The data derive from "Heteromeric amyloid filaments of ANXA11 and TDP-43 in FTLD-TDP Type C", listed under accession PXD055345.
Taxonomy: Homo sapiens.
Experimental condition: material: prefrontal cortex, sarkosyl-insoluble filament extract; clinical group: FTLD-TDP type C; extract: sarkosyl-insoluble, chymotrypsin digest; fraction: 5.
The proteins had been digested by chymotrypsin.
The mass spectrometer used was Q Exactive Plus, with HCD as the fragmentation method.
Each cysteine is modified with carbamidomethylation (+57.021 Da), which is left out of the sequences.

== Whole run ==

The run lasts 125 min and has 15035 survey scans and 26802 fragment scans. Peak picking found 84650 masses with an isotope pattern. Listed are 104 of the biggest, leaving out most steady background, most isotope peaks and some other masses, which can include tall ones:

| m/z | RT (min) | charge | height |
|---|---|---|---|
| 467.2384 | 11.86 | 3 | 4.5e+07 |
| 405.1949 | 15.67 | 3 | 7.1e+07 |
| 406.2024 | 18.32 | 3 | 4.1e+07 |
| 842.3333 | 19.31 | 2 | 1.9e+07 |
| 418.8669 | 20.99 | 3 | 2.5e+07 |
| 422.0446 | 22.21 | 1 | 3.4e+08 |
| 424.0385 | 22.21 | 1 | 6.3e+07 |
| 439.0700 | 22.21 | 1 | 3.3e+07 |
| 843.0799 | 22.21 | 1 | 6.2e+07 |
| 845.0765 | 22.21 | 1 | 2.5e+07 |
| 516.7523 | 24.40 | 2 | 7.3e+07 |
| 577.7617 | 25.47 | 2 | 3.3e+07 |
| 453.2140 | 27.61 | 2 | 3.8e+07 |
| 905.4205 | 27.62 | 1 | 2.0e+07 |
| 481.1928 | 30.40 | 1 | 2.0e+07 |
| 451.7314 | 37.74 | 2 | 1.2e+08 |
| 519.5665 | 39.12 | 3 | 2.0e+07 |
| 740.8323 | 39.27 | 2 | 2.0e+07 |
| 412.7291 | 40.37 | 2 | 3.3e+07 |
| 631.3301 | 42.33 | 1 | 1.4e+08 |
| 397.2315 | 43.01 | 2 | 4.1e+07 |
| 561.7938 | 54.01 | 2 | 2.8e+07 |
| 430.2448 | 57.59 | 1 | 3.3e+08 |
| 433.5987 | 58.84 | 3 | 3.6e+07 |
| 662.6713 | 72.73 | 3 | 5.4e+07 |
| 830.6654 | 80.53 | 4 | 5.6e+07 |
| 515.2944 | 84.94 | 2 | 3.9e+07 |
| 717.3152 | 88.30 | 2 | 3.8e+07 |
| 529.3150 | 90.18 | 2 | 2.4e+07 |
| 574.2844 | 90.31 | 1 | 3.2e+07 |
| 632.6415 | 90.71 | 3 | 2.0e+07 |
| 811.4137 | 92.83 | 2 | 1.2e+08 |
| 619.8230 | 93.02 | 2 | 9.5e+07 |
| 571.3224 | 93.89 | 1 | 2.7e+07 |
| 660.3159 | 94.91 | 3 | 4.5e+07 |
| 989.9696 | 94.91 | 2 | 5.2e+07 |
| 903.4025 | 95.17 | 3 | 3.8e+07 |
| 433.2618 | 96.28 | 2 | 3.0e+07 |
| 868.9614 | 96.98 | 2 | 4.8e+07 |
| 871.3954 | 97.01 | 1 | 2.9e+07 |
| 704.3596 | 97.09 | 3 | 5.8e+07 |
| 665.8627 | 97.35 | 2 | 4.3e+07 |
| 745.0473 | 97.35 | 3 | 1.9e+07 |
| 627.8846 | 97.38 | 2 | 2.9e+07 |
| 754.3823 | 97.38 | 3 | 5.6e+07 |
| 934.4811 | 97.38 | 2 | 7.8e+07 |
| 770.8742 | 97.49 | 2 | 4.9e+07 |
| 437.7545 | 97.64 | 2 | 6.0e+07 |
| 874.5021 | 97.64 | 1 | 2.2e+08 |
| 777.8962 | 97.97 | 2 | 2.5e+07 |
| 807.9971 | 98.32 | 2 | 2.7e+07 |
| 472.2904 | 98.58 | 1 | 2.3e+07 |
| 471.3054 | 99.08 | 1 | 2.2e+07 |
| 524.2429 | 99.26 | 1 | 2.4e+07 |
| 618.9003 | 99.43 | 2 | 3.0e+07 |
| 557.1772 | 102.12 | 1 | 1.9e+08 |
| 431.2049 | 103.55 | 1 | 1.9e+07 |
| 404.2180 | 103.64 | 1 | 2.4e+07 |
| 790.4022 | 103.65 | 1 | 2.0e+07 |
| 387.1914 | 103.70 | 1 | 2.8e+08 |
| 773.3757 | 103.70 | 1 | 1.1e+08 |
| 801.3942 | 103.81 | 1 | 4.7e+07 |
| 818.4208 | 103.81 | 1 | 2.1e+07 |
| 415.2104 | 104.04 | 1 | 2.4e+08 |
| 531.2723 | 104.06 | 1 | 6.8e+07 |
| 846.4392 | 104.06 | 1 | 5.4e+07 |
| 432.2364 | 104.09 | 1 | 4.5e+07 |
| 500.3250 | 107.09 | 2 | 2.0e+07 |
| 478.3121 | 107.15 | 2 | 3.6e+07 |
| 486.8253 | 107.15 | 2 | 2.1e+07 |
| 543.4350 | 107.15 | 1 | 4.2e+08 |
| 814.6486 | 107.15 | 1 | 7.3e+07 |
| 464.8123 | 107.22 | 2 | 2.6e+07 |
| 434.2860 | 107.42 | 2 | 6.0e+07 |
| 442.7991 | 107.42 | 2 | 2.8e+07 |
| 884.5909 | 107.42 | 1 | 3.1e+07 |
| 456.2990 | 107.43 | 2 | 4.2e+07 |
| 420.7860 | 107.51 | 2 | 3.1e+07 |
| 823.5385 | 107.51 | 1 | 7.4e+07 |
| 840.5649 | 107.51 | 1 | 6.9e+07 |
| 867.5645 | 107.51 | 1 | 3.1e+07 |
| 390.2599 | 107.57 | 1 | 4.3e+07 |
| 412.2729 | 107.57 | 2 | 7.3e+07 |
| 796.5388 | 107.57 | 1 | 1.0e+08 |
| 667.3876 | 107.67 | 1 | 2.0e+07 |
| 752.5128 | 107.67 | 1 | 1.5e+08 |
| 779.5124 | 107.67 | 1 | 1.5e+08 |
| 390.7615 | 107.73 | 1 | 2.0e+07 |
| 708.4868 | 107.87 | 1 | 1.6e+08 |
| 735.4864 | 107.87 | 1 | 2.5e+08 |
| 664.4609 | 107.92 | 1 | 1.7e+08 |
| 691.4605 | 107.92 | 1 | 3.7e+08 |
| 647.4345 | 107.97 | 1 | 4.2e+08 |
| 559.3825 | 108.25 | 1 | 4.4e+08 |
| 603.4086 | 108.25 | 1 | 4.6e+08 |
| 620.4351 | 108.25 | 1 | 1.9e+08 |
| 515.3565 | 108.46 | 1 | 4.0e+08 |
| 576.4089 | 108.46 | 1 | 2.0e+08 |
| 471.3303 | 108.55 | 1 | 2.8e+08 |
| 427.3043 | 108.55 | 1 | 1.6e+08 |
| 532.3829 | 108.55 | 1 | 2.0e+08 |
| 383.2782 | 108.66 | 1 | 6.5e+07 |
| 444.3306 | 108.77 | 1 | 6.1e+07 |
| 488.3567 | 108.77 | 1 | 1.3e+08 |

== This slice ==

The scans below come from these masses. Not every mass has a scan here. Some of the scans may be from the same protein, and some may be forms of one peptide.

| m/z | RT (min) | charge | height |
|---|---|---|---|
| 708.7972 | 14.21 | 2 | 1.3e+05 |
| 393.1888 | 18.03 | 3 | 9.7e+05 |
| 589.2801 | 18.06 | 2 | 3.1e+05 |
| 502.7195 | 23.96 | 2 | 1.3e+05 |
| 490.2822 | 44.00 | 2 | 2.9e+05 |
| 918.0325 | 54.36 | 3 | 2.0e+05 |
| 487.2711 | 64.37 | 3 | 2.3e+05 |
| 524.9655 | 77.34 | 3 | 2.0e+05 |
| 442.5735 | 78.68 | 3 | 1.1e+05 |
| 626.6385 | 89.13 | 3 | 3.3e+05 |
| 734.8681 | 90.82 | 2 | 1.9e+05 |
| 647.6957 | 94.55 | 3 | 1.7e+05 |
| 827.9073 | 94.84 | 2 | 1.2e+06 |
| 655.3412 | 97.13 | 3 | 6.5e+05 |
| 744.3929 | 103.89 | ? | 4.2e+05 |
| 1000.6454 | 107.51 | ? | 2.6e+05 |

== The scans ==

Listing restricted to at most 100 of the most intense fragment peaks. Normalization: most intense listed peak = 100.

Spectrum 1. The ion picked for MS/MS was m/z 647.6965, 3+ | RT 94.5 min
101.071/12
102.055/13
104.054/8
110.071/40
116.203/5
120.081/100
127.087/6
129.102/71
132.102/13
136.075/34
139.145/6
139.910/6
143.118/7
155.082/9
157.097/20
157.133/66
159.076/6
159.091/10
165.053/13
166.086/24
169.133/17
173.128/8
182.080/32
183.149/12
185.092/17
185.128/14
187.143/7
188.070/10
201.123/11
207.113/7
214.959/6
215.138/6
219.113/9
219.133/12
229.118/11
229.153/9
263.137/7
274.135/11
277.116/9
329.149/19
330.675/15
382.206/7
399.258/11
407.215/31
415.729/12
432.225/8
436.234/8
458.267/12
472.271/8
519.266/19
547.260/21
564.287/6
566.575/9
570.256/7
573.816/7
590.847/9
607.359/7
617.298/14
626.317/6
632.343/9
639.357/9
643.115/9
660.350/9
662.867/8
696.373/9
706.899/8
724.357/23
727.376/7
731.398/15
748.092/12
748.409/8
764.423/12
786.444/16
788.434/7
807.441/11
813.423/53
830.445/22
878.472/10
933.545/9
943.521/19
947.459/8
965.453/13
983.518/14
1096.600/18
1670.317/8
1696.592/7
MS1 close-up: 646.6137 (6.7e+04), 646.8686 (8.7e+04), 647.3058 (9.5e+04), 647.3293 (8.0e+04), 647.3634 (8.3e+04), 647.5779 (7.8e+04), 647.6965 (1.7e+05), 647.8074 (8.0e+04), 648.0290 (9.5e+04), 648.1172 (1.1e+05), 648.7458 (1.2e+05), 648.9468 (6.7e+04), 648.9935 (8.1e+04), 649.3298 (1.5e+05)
Interpreted peaks:
m/z 182.080: y1 +Y
m/z 432.225: y3 +HI
m/z 617.298: y5 +GQ
m/z 813.423: y7 +PV
m/z 407.215: y7^2
m/z 983.518: y9 +GL
m/z 1096.600: y10 +L
m/z 786.444: y14^2
m/z 878.472: y16^2 +PS
m/z 185.128: b2 +AL
m/z 731.398: b7
m/z 157.133: a2
m/z 382.206: internal-PVGQ
m/z 519.266: internal-PVGQH
m/z 547.260: internal-PSPQH
m/z 101.071: immonium Q
m/z 110.071: immonium H
m/z 136.075: immonium Y
Matches:
#1 ALPSPQHILGLPVGQHIY with an M+1 precursor | very strong
Source protein: NADH-cytochrome b5 reductase 3 (CYB5R3, P00387)

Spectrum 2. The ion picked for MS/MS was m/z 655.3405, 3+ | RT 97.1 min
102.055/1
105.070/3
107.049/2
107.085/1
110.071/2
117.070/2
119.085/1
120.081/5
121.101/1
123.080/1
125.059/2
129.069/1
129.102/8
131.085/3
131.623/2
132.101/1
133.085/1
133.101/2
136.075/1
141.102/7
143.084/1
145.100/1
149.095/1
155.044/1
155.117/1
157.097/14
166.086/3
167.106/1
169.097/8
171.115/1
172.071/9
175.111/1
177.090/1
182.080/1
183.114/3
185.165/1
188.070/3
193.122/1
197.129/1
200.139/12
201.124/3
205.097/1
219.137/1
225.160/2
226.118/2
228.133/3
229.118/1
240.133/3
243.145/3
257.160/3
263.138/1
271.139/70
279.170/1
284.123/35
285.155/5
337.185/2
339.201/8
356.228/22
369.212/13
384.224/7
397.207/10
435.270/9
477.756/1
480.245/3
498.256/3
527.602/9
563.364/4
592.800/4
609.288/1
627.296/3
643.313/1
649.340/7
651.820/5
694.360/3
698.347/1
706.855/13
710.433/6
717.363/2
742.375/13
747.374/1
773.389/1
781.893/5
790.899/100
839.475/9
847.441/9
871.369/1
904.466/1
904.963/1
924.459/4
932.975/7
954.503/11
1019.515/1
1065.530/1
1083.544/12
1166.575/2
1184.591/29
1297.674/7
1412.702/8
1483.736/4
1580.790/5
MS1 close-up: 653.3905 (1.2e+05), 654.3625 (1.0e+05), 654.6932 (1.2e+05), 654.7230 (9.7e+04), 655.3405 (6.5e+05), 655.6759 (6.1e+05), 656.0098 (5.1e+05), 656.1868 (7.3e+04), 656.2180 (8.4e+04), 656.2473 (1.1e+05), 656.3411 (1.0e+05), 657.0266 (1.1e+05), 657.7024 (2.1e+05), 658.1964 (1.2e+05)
Interpreted peaks:
m/z 166.086: y1 +F
m/z 279.170: y2 +L
m/z 435.270: y3 +R
m/z 563.364: y4 +K
m/z 710.433: y5 +F
m/z 839.475: y6 +E
m/z 954.503: y7 +D
m/z 477.756: y7^2
m/z 1083.544: y8 +E
m/z 1184.591: y9 +T
m/z 592.800: y9^2
m/z 1297.674: y10 +I
m/z 649.340: y10^2
m/z 1412.702: y11 +D
m/z 706.855: y11^2
m/z 1483.736: y12 +A
m/z 742.375: y12^2
m/z 1580.790: y13 +P
m/z 790.899: y13^2
m/z 847.441: y14^2 +L
m/z 904.466: y15^2 +N
m/z 932.975: y16^2 +G
m/z 157.097: b2 +VG
m/z 271.139: b3 +N
m/z 384.224: b4 +L
m/z 1065.530: y8-18
m/z 1166.575: y9-18
m/z 698.347: y11-17^2
m/z 781.893: y13-18^2
m/z 924.459: y16-17^2
m/z 129.102: a2
m/z 243.145: a3
m/z 356.228: a4
m/z 141.102: internal-PA-28
m/z 169.097: internal-PA
m/z 172.071: internal-GN
m/z 200.139: internal-NL-28
m/z 201.124: internal-DI-28
m/z 228.133: internal-NL
m/z 229.118: internal-DI
m/z 284.123: internal-PAD
m/z 285.155: internal-GNL
m/z 397.207: internal-LPAD
m/z 498.256: internal-PADIT
m/z 627.296: internal-PADITE
m/z 102.055: immonium E
m/z 120.081: immonium F
m/z 904.963: y15^2 isotope
Matches:
#1 VGNLPADITEDEFKRLF | very strong
Source protein: Splicing factor, proline- and glutamine-rich (SFPQ, P23246)

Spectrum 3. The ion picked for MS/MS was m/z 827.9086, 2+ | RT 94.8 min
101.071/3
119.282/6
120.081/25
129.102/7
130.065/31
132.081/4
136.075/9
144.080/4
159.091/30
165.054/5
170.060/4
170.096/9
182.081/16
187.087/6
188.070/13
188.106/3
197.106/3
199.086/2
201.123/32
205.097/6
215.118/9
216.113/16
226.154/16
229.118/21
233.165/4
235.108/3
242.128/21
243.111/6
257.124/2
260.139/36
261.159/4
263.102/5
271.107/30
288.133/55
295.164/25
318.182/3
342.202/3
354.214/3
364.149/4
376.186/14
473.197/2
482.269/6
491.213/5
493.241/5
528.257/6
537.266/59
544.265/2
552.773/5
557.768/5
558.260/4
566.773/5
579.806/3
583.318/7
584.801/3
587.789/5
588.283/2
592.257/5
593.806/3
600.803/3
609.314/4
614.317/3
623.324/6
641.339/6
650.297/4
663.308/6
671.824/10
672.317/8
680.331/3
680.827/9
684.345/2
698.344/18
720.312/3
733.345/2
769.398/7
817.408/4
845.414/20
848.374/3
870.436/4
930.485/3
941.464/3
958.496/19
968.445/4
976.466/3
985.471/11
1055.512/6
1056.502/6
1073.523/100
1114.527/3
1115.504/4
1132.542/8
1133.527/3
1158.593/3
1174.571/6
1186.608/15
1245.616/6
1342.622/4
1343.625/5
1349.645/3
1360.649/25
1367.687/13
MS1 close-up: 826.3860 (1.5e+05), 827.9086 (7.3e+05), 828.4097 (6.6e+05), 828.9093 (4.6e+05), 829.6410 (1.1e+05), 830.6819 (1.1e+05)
Interpreted peaks:
m/z 182.081: y1 +Y
m/z 295.164: y2 +I
m/z 1367.687: y11
m/z 684.345: y11^2
m/z 288.133: b2 +WT
m/z 641.339: b5 +PKQ
m/z 769.398: b6 +Q
m/z 985.471: b8 +TD
m/z 493.241: b8^2
m/z 1132.542: b9 +F
m/z 566.773: b9^2
m/z 1245.616: b10 +L
m/z 1360.649: b11 +D
m/z 680.827: b11^2
m/z 968.445: b8-17
m/z 1114.527: b9-18
m/z 1115.504: b9-17
m/z 557.768: b9-18^2
m/z 558.260: b9-17^2
m/z 1343.625: b11-17
m/z 671.824: b11-18^2
m/z 672.317: b11-17^2
m/z 260.139: a2
m/z 342.202: internal-LDI
m/z 354.214: internal-PKQ
m/z 364.149: internal-TDF
m/z 376.186: internal-DFL
m/z 473.197: internal-QQTD
m/z 482.269: internal-PKQQ
m/z 491.213: internal-DFLD
m/z 583.318: internal-PKQQT
m/z 698.344: internal-PKQQTD
m/z 101.071: immonium Q
m/z 120.081: immonium F
m/z 136.075: immonium Y
m/z 159.091: immonium W
Matches:
#1 WTPKQQTDFLDIY | very strong
Source protein: LETM1 domain-containing protein 1 (LETMD1, Q6P1Q0)

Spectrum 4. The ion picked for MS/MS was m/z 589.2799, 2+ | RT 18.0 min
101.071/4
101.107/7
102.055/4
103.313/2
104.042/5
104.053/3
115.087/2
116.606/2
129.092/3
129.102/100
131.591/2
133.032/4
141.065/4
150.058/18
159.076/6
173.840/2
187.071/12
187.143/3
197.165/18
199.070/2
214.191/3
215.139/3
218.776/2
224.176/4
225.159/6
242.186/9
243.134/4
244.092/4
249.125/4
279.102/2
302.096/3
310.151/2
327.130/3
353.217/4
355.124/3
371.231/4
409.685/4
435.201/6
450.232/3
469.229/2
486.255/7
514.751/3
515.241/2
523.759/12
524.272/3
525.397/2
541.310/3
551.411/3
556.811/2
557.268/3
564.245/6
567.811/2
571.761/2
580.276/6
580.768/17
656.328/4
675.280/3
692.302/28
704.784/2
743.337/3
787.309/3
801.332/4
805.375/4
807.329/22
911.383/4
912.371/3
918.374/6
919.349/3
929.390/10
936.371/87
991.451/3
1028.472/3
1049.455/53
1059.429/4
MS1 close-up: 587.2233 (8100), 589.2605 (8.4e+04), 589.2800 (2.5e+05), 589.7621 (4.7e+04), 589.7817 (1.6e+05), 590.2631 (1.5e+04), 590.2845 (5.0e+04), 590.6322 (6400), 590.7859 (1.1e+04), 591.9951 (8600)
Interpreted peaks:
m/z 150.058: y1 +M
m/z 279.102: y2 +E
m/z 435.201: y3 +R
m/z 564.245: y4 +E
m/z 692.302: y5 +Q
m/z 807.329: y6 +D
m/z 936.371: y7 +E
m/z 1049.455: y8 +I
m/z 242.186: b2 +KI
m/z 371.231: b3 +E
m/z 486.255: b4 +D
m/z 450.232: b7^2 +QER
m/z 514.751: b8^2 +E
m/z 675.280: y5-17
m/z 919.349: y7-17
m/z 224.176: b2-18
m/z 225.159: b2-17
m/z 353.217: b3-18
m/z 469.229: b4-17
m/z 101.107: a1
m/z 214.191: a2
m/z 580.276: prec-18^2
m/z 580.768: prec-17^2
m/z 215.139: internal-IE-28
m/z 243.134: internal-IE
m/z 244.092: internal-DQ
m/z 101.071: immonium Q
m/z 102.055: immonium E
m/z 104.053: immonium M
Matches:
#1 KIEDQEREM | very strong
Source protein: Kinesin heavy chain isoform 5C (KIF5C, O60282)

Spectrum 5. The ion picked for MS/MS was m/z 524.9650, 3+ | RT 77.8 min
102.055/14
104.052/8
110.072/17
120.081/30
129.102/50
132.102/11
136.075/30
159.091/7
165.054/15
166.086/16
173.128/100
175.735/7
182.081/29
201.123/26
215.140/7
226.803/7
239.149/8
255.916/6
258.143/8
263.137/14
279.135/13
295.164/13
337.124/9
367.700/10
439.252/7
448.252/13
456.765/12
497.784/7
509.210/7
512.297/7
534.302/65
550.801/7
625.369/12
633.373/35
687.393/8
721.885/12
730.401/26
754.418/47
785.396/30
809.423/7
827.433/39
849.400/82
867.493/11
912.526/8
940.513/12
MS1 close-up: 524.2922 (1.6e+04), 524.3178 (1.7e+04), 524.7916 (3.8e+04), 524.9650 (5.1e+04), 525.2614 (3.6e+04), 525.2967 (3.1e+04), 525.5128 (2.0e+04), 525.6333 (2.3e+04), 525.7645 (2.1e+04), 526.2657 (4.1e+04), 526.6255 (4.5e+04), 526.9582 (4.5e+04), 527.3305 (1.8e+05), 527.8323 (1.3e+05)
Interpreted peaks:
m/z 182.081: y1 +Y
m/z 279.135: y2 +P
m/z 534.302: y4 +VR
m/z 633.373: y5 +V
m/z 730.401: y13^2
m/z 201.123: b2 +LS
m/z 827.433: b8
m/z 940.513: b9 +L
m/z 721.885: y13-17^2
m/z 809.423: b8-18
m/z 173.128: a2
m/z 912.526: a9
m/z 136.075: immonium Y
Matches:
#1 LSARIDGNLVVRPY | very strong
Source protein: NADH-cytochrome b5 reductase 3 (CYB5R3, P00387)

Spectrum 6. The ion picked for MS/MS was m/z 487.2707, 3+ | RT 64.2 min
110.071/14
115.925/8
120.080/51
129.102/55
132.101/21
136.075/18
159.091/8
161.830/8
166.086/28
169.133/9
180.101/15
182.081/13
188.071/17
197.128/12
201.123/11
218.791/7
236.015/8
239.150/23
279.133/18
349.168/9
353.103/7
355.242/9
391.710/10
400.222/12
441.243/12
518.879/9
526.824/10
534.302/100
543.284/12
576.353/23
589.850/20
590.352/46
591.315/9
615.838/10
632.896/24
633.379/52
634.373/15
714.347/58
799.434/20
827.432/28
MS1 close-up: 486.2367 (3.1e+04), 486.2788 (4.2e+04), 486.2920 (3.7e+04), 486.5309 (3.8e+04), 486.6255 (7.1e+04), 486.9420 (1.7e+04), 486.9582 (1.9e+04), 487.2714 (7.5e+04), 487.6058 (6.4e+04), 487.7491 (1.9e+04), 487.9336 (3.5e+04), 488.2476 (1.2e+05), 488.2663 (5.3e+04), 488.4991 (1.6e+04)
Relative to scan 5, this peptide measures about 113.08 Da lighter. Recurring here: that scan's y1, y2, y4 and y5. Shifted by that mass: that scan's b8 to 714.347 (b7 here), b9 to 827.432 (b8 here).
Interpreted peaks:
m/z 182.081: y1 +Y
m/z 279.133: y2 +P
m/z 534.302: y4 +VR
m/z 633.379: y5 +V
m/z 543.284: b5
m/z 714.347: b7 +GN
m/z 827.432: b8 +L
m/z 349.168: b7-17^2
m/z 799.434: a8
m/z 355.242: internal-VVR
m/z 136.075: immonium Y
Matches:
#1 SARIDGNLVVRPY | very strong
Source protein: NADH-cytochrome b5 reductase 3 (CYB5R3, P00387)

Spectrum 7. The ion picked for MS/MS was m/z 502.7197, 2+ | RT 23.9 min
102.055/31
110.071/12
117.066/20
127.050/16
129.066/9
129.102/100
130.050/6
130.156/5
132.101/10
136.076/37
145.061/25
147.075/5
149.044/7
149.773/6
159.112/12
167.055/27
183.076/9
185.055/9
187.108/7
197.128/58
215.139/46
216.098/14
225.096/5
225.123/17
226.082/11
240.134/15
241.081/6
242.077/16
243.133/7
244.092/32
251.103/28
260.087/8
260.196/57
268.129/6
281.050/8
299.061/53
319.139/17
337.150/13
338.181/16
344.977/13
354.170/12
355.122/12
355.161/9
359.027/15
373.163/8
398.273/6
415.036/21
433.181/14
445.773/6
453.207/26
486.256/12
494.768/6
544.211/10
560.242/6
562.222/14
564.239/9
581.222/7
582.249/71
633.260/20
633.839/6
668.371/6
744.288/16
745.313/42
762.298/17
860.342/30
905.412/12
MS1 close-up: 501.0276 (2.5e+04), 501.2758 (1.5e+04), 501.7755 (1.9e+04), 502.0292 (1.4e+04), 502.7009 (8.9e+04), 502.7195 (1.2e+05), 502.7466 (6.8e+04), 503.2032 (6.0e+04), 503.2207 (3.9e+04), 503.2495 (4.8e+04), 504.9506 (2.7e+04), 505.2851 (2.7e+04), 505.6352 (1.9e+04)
Interpreted peaks:
m/z 319.139: y2 +YH
m/z 433.181: y3 +N
m/z 562.222: y4 +E
m/z 633.260: y5 +A
m/z 762.298: y6 +E
m/z 243.133: b2 +EL
m/z 544.211: y4-18
m/z 744.288: y6-18
m/z 225.123: b2-18
m/z 102.055: a1
m/z 215.139: a2
m/z 110.071: immonium H
m/z 136.076: immonium Y
Matches:
#1 ELEAENYH | strong
Apparently also in the isolation window: GSDYEDRY, charge 2, m/z 502.70; its peaks: b2 145.061, b3 260.087, y2 338.181, y3 453.207, y4 582.249, y5 745.313, y6 860.342

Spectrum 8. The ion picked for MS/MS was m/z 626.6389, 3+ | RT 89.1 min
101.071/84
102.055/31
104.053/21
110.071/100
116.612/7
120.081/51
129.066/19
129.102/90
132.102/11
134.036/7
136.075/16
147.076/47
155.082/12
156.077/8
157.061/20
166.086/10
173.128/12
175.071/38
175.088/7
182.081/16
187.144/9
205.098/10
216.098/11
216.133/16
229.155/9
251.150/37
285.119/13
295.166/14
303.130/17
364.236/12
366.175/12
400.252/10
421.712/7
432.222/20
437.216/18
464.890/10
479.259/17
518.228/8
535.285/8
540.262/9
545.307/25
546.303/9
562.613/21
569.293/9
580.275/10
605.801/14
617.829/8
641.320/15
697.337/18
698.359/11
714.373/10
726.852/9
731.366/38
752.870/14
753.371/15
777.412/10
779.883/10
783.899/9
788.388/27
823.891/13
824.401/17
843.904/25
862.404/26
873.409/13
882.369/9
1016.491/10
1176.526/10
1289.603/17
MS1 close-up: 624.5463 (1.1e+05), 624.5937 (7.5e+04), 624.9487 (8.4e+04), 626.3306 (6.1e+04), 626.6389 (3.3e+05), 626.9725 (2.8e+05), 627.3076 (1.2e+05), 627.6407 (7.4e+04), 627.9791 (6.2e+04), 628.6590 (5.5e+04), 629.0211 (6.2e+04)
Interpreted peaks:
m/z 182.081: y1 +Y
m/z 295.166: y2 +L
m/z 432.222: y3 +H
m/z 545.307: y4 +L
m/z 731.366: y6 +AD
m/z 862.404: y7 +M
m/z 1176.526: y10 +GEQ
m/z 1289.603: y11 +L
m/z 752.870: y13^2 +SK
m/z 788.388: y14^2 +A
m/z 175.071: b2 +SS
m/z 303.130: b3 +Q
m/z 1016.491: b10
m/z 779.883: y14-17^2
m/z 843.904: y15-17^2
m/z 157.061: b2-18
m/z 285.119: b3-18
m/z 147.076: a2
m/z 216.098: internal-SQ
m/z 216.133: internal-SK
m/z 251.150: internal-LH
m/z 366.175: internal-DLH
m/z 400.252: internal-ASKL
m/z 479.259: internal-DLHL
m/z 101.071: immonium Q
m/z 102.055: immonium E
m/z 104.053: immonium M
m/z 110.071: immonium H
m/z 136.075: immonium Y
m/z 753.371: y13^2 isotope
Matches:
#1 SSQASKLGEQMADLHLY | very strong
Source protein: Fructosamine-3-kinase (FN3K, Q9H479)

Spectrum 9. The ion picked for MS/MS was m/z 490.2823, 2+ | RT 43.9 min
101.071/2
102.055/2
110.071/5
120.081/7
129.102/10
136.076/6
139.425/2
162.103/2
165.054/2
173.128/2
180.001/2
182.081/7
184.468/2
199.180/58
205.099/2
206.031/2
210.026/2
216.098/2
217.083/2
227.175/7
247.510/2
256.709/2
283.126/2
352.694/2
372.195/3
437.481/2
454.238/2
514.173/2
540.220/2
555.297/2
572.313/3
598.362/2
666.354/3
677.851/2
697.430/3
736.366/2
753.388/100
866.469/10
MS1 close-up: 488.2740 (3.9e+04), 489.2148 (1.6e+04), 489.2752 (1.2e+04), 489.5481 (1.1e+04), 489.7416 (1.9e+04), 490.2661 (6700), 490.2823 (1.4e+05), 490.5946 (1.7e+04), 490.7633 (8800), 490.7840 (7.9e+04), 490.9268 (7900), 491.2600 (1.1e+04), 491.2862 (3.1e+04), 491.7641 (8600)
Interpreted peaks:
m/z 182.081: y1 +Y
m/z 283.126: y2 +T
m/z 666.354: y5 +QRV
m/z 753.388: y6 +S
m/z 866.469: y7 +I
m/z 227.175: b2 +LI
m/z 598.362: b5 +SQR
m/z 697.430: b6 +V
m/z 736.366: y6-17
m/z 199.180: a2
m/z 216.098: internal-SQ
m/z 372.195: internal-SQR
m/z 101.071: immonium Q
m/z 136.076: immonium Y
Matches:
#1 LISQRVTY | very strong
Source protein: RNA-binding protein Nova-2 (NOVA2, Q9UNW9)

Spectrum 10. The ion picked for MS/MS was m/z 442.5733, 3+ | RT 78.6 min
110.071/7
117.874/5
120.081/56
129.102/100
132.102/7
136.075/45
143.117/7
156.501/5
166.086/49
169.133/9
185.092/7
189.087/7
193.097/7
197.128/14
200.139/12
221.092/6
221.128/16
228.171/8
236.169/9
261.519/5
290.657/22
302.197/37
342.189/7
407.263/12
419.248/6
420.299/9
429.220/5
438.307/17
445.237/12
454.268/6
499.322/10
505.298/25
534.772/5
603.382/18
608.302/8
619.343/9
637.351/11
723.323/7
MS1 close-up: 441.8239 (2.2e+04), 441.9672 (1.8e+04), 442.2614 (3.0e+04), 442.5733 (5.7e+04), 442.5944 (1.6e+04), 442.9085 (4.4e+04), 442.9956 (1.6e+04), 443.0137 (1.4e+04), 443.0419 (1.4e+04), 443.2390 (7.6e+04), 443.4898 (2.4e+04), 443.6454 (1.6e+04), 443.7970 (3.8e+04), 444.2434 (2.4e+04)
Interpreted peaks:
m/z 166.086: y1 +F
m/z 407.263: y3 +KL
m/z 603.382: y5 +PV
m/z 302.197: y5^2
m/z 200.139: b2 +AK
m/z 445.237: b5 +STG
m/z 608.302: b6 +Y
m/z 723.323: b7 +D
m/z 169.133: internal-PV-28
m/z 189.087: internal-ST
m/z 193.097: internal-GY-28
m/z 197.128: internal-PV
m/z 221.092: internal-GY
m/z 228.171: internal-VK
m/z 438.307: internal-PVKL
m/z 120.081: immonium F
m/z 136.075: immonium Y
Matches:
#1 AKSTGYDPVKLF | very strong
Source protein: SUMO-activating enzyme subunit 2 (UBA2, Q9UBT2)

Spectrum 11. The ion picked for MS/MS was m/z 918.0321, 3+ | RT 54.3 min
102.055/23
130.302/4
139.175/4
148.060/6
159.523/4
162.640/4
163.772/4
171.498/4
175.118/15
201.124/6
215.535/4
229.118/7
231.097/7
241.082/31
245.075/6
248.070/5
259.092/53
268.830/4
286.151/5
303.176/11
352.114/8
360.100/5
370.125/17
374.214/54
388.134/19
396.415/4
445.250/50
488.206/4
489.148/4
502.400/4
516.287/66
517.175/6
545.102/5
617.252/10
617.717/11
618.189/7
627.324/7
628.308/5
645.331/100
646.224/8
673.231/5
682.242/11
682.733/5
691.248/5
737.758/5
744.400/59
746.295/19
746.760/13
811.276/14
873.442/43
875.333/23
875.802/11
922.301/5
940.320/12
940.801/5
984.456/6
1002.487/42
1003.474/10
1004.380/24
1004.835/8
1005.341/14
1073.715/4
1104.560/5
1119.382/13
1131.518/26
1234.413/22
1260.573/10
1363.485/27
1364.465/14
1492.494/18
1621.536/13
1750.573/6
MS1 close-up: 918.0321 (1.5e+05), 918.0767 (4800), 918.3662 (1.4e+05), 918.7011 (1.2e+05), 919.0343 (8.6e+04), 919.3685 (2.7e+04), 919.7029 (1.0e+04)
Interpreted peaks:
m/z 175.118: y1 +R
m/z 303.176: y2 +Q
m/z 374.214: y3 +A
m/z 445.250: y4 +A
m/z 516.287: y5 +A
m/z 645.331: y6 +E
m/z 744.400: y7 +V
m/z 873.442: y8 +E
m/z 1002.487: y9 +E
m/z 1131.518: y10 +E
m/z 1260.573: y11 +E
m/z 488.206: b4
m/z 617.252: b5 +E
m/z 746.295: b6 +E
m/z 875.333: b7 +E
m/z 1004.380: b8 +E
m/z 1234.413: b10 +DD
m/z 617.717: b10^2
m/z 1363.485: b11 +E
m/z 682.242: b11^2
m/z 1492.494: b12 +E
m/z 746.760: b12^2
m/z 1621.536: b13 +E
m/z 811.276: b13^2
m/z 1750.573: b14 +E
m/z 875.802: b14^2
m/z 940.320: b15^2 +E
m/z 1004.835: b16^2 +E
m/z 286.151: y2-17
m/z 627.324: y6-18
m/z 628.308: y6-17
m/z 984.456: y9-18
m/z 673.231: b11-18^2
m/z 737.758: b12-18^2
m/z 201.124: internal-EV-28
m/z 229.118: internal-EV
m/z 231.097: internal-EE-28
m/z 241.082: internal-EE-18
m/z 245.075: internal-ED
m/z 259.092: internal-EE
m/z 360.100: internal-EDD
m/z 370.125: internal-EEE-18
m/z 388.134: internal-EEE
m/z 489.148: internal-EEDD
m/z 517.175: internal-EEEE
m/z 102.055: immonium E
m/z 1005.341: b16^2 isotope
Matches:
#1 SDREEEEEDDEEEEEEVEAAAQR | very strong
Source protein: 1-phosphatidylinositol 4,5-bisphosphate phosphodiesterase delta-3 (PLCD3, Q8N3E9)

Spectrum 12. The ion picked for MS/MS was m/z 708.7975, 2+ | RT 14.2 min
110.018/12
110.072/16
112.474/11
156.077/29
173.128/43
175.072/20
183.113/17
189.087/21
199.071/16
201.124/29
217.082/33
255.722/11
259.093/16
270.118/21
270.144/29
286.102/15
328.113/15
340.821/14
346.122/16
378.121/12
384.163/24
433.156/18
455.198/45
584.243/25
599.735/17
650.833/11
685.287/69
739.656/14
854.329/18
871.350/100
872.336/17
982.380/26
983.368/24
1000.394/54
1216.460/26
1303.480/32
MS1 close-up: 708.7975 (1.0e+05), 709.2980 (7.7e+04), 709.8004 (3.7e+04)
Interpreted peaks:
m/z 156.077: y1 +H
m/z 270.118: y2 +N
m/z 384.163: y3 +N
m/z 455.198: y4 +A
m/z 584.243: y5 +E
m/z 685.287: y6 +T
m/z 871.350: y8 +GE
m/z 1000.394: y9 +E
m/z 1216.460: y11 +SE
m/z 1303.480: y12 +S
m/z 201.124: b2 +IS
m/z 854.329: y8-17
m/z 982.380: y9-18
m/z 983.368: y9-17
m/z 599.735: y11-18^2
m/z 183.113: b2-18
m/z 270.144: b3-18
m/z 173.128: a2
m/z 175.072: internal-SS
m/z 189.087: internal-SE-28
m/z 199.071: internal-SE-18
m/z 217.082: internal-SE
m/z 259.093: internal-EE
m/z 328.113: internal-SEE-18
m/z 346.122: internal-SEE
m/z 433.156: internal-SSEE
m/z 110.072: immonium H
Matches:
#1 ISSEEGETEANNH | very strong
Source protein: SUMO-activating enzyme subunit 2 (UBA2, Q9UBT2)

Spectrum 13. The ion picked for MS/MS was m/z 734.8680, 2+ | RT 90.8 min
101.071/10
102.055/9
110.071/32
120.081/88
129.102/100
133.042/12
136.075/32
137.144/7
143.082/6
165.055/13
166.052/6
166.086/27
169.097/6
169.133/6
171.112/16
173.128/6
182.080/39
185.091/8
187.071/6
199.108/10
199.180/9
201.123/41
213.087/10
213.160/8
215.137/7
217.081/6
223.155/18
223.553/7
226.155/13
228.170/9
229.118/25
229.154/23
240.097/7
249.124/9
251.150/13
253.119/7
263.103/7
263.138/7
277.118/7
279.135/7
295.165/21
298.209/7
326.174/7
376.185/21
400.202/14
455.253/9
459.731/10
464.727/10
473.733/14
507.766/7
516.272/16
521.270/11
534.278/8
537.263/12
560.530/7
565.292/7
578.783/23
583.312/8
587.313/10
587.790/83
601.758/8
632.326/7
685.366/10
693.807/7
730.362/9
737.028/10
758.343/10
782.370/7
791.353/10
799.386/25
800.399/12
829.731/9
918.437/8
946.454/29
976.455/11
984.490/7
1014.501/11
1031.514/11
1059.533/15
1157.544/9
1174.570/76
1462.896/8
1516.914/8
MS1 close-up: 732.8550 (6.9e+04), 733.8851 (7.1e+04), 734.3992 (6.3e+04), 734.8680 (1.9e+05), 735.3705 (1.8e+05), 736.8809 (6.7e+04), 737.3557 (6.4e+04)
Against scan 3, the neutral mass is about 186.08 Da lighter. Recurring here: scan 3's y1 and y2. Shifted by that mass, divided by the ion's charge: scan 3's b5 to 455.253 (b4 here), b6 to 583.312 (b5 here), b8 to 799.386 (b7 here), b8^2 to 400.202 (b7^2 here), b9 to 946.454 (b8 here).
Interpreted peaks:
m/z 182.080: y1 +Y
m/z 295.165: y2 +I
m/z 199.108: b2 +TP
m/z 455.253: b4 +KQ
m/z 583.312: b5 +Q
m/z 799.386: b7 +TD
m/z 400.202: b7^2
m/z 946.454: b8 +F
m/z 473.733: b8^2
m/z 1059.533: b9 +L
m/z 1174.570: b10 +D
m/z 587.790: b10^2
m/z 782.370: b7-17
m/z 464.727: b8-18^2
m/z 521.270: b9-18^2
m/z 1157.544: b10-17
m/z 578.783: b10-18^2
m/z 171.112: a2
m/z 201.123: internal-LD-28
m/z 217.081: internal-TD
m/z 226.155: internal-PK
m/z 229.118: internal-LD
m/z 263.103: internal-DF
m/z 376.185: internal-DFL
m/z 101.071: immonium Q
m/z 120.081: immonium F
m/z 136.075: immonium Y
Matches:
#1 TPKQQTDFLDIY | very strong
Source protein: LETM1 domain-containing protein 1 (LETMD1, Q6P1Q0)

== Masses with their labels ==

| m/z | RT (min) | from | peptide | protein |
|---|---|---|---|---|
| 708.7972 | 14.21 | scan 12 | ISSEEGETEANNH | UBA2 |
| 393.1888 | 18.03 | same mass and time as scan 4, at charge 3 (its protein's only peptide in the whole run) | KIEDQEREM | KIF5C (rests on one peptide) |
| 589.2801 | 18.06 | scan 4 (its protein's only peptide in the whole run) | KIEDQEREM | KIF5C (rests on one peptide) |
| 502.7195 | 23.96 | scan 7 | ELEAENYH | - |
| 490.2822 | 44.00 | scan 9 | LISQRVTY | NOVA2 |
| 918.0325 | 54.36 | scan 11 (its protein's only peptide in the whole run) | SDREEEEEDDEEEEEEVEAAAQR | PLCD3 (rests on one peptide) |
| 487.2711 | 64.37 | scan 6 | SARIDGNLVVRPY | CYB5R3 |
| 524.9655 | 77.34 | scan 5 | LSARIDGNLVVRPY | CYB5R3 |
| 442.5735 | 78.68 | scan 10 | AKSTGYDPVKLF | UBA2 |
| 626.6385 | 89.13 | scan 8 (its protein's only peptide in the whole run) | SSQASKLGEQMADLHLY | FN3K (rests on one peptide) |
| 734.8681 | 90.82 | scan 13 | TPKQQTDFLDIY | LETMD1 |
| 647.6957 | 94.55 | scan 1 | ALPSPQHILGLPVGQHIY with an M+1 precursor | CYB5R3 |
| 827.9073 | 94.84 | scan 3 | WTPKQQTDFLDIY | LETMD1 |
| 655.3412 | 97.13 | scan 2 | VGNLPADITEDEFKRLF | SFPQ |
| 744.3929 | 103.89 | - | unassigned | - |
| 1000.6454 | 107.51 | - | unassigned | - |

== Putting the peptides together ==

- Scans 1, 5 and 6: 3 peptides of NADH-cytochrome b5 reductase 3 (CYB5R3, P00387). These scans cover residues 63-94 of its 301 residues.
- Scans 3 and 13: 2 peptides of LETM1 domain-containing protein 1 (LETMD1, Q6P1Q0). These scans cover residues 171-183 of its 360 residues.
- Scans 10 and 12: 2 peptides of SUMO-activating enzyme subunit 2 (UBA2, Q9UBT2). These scans cover residues 244-255 and 491-503 of its 640 residues.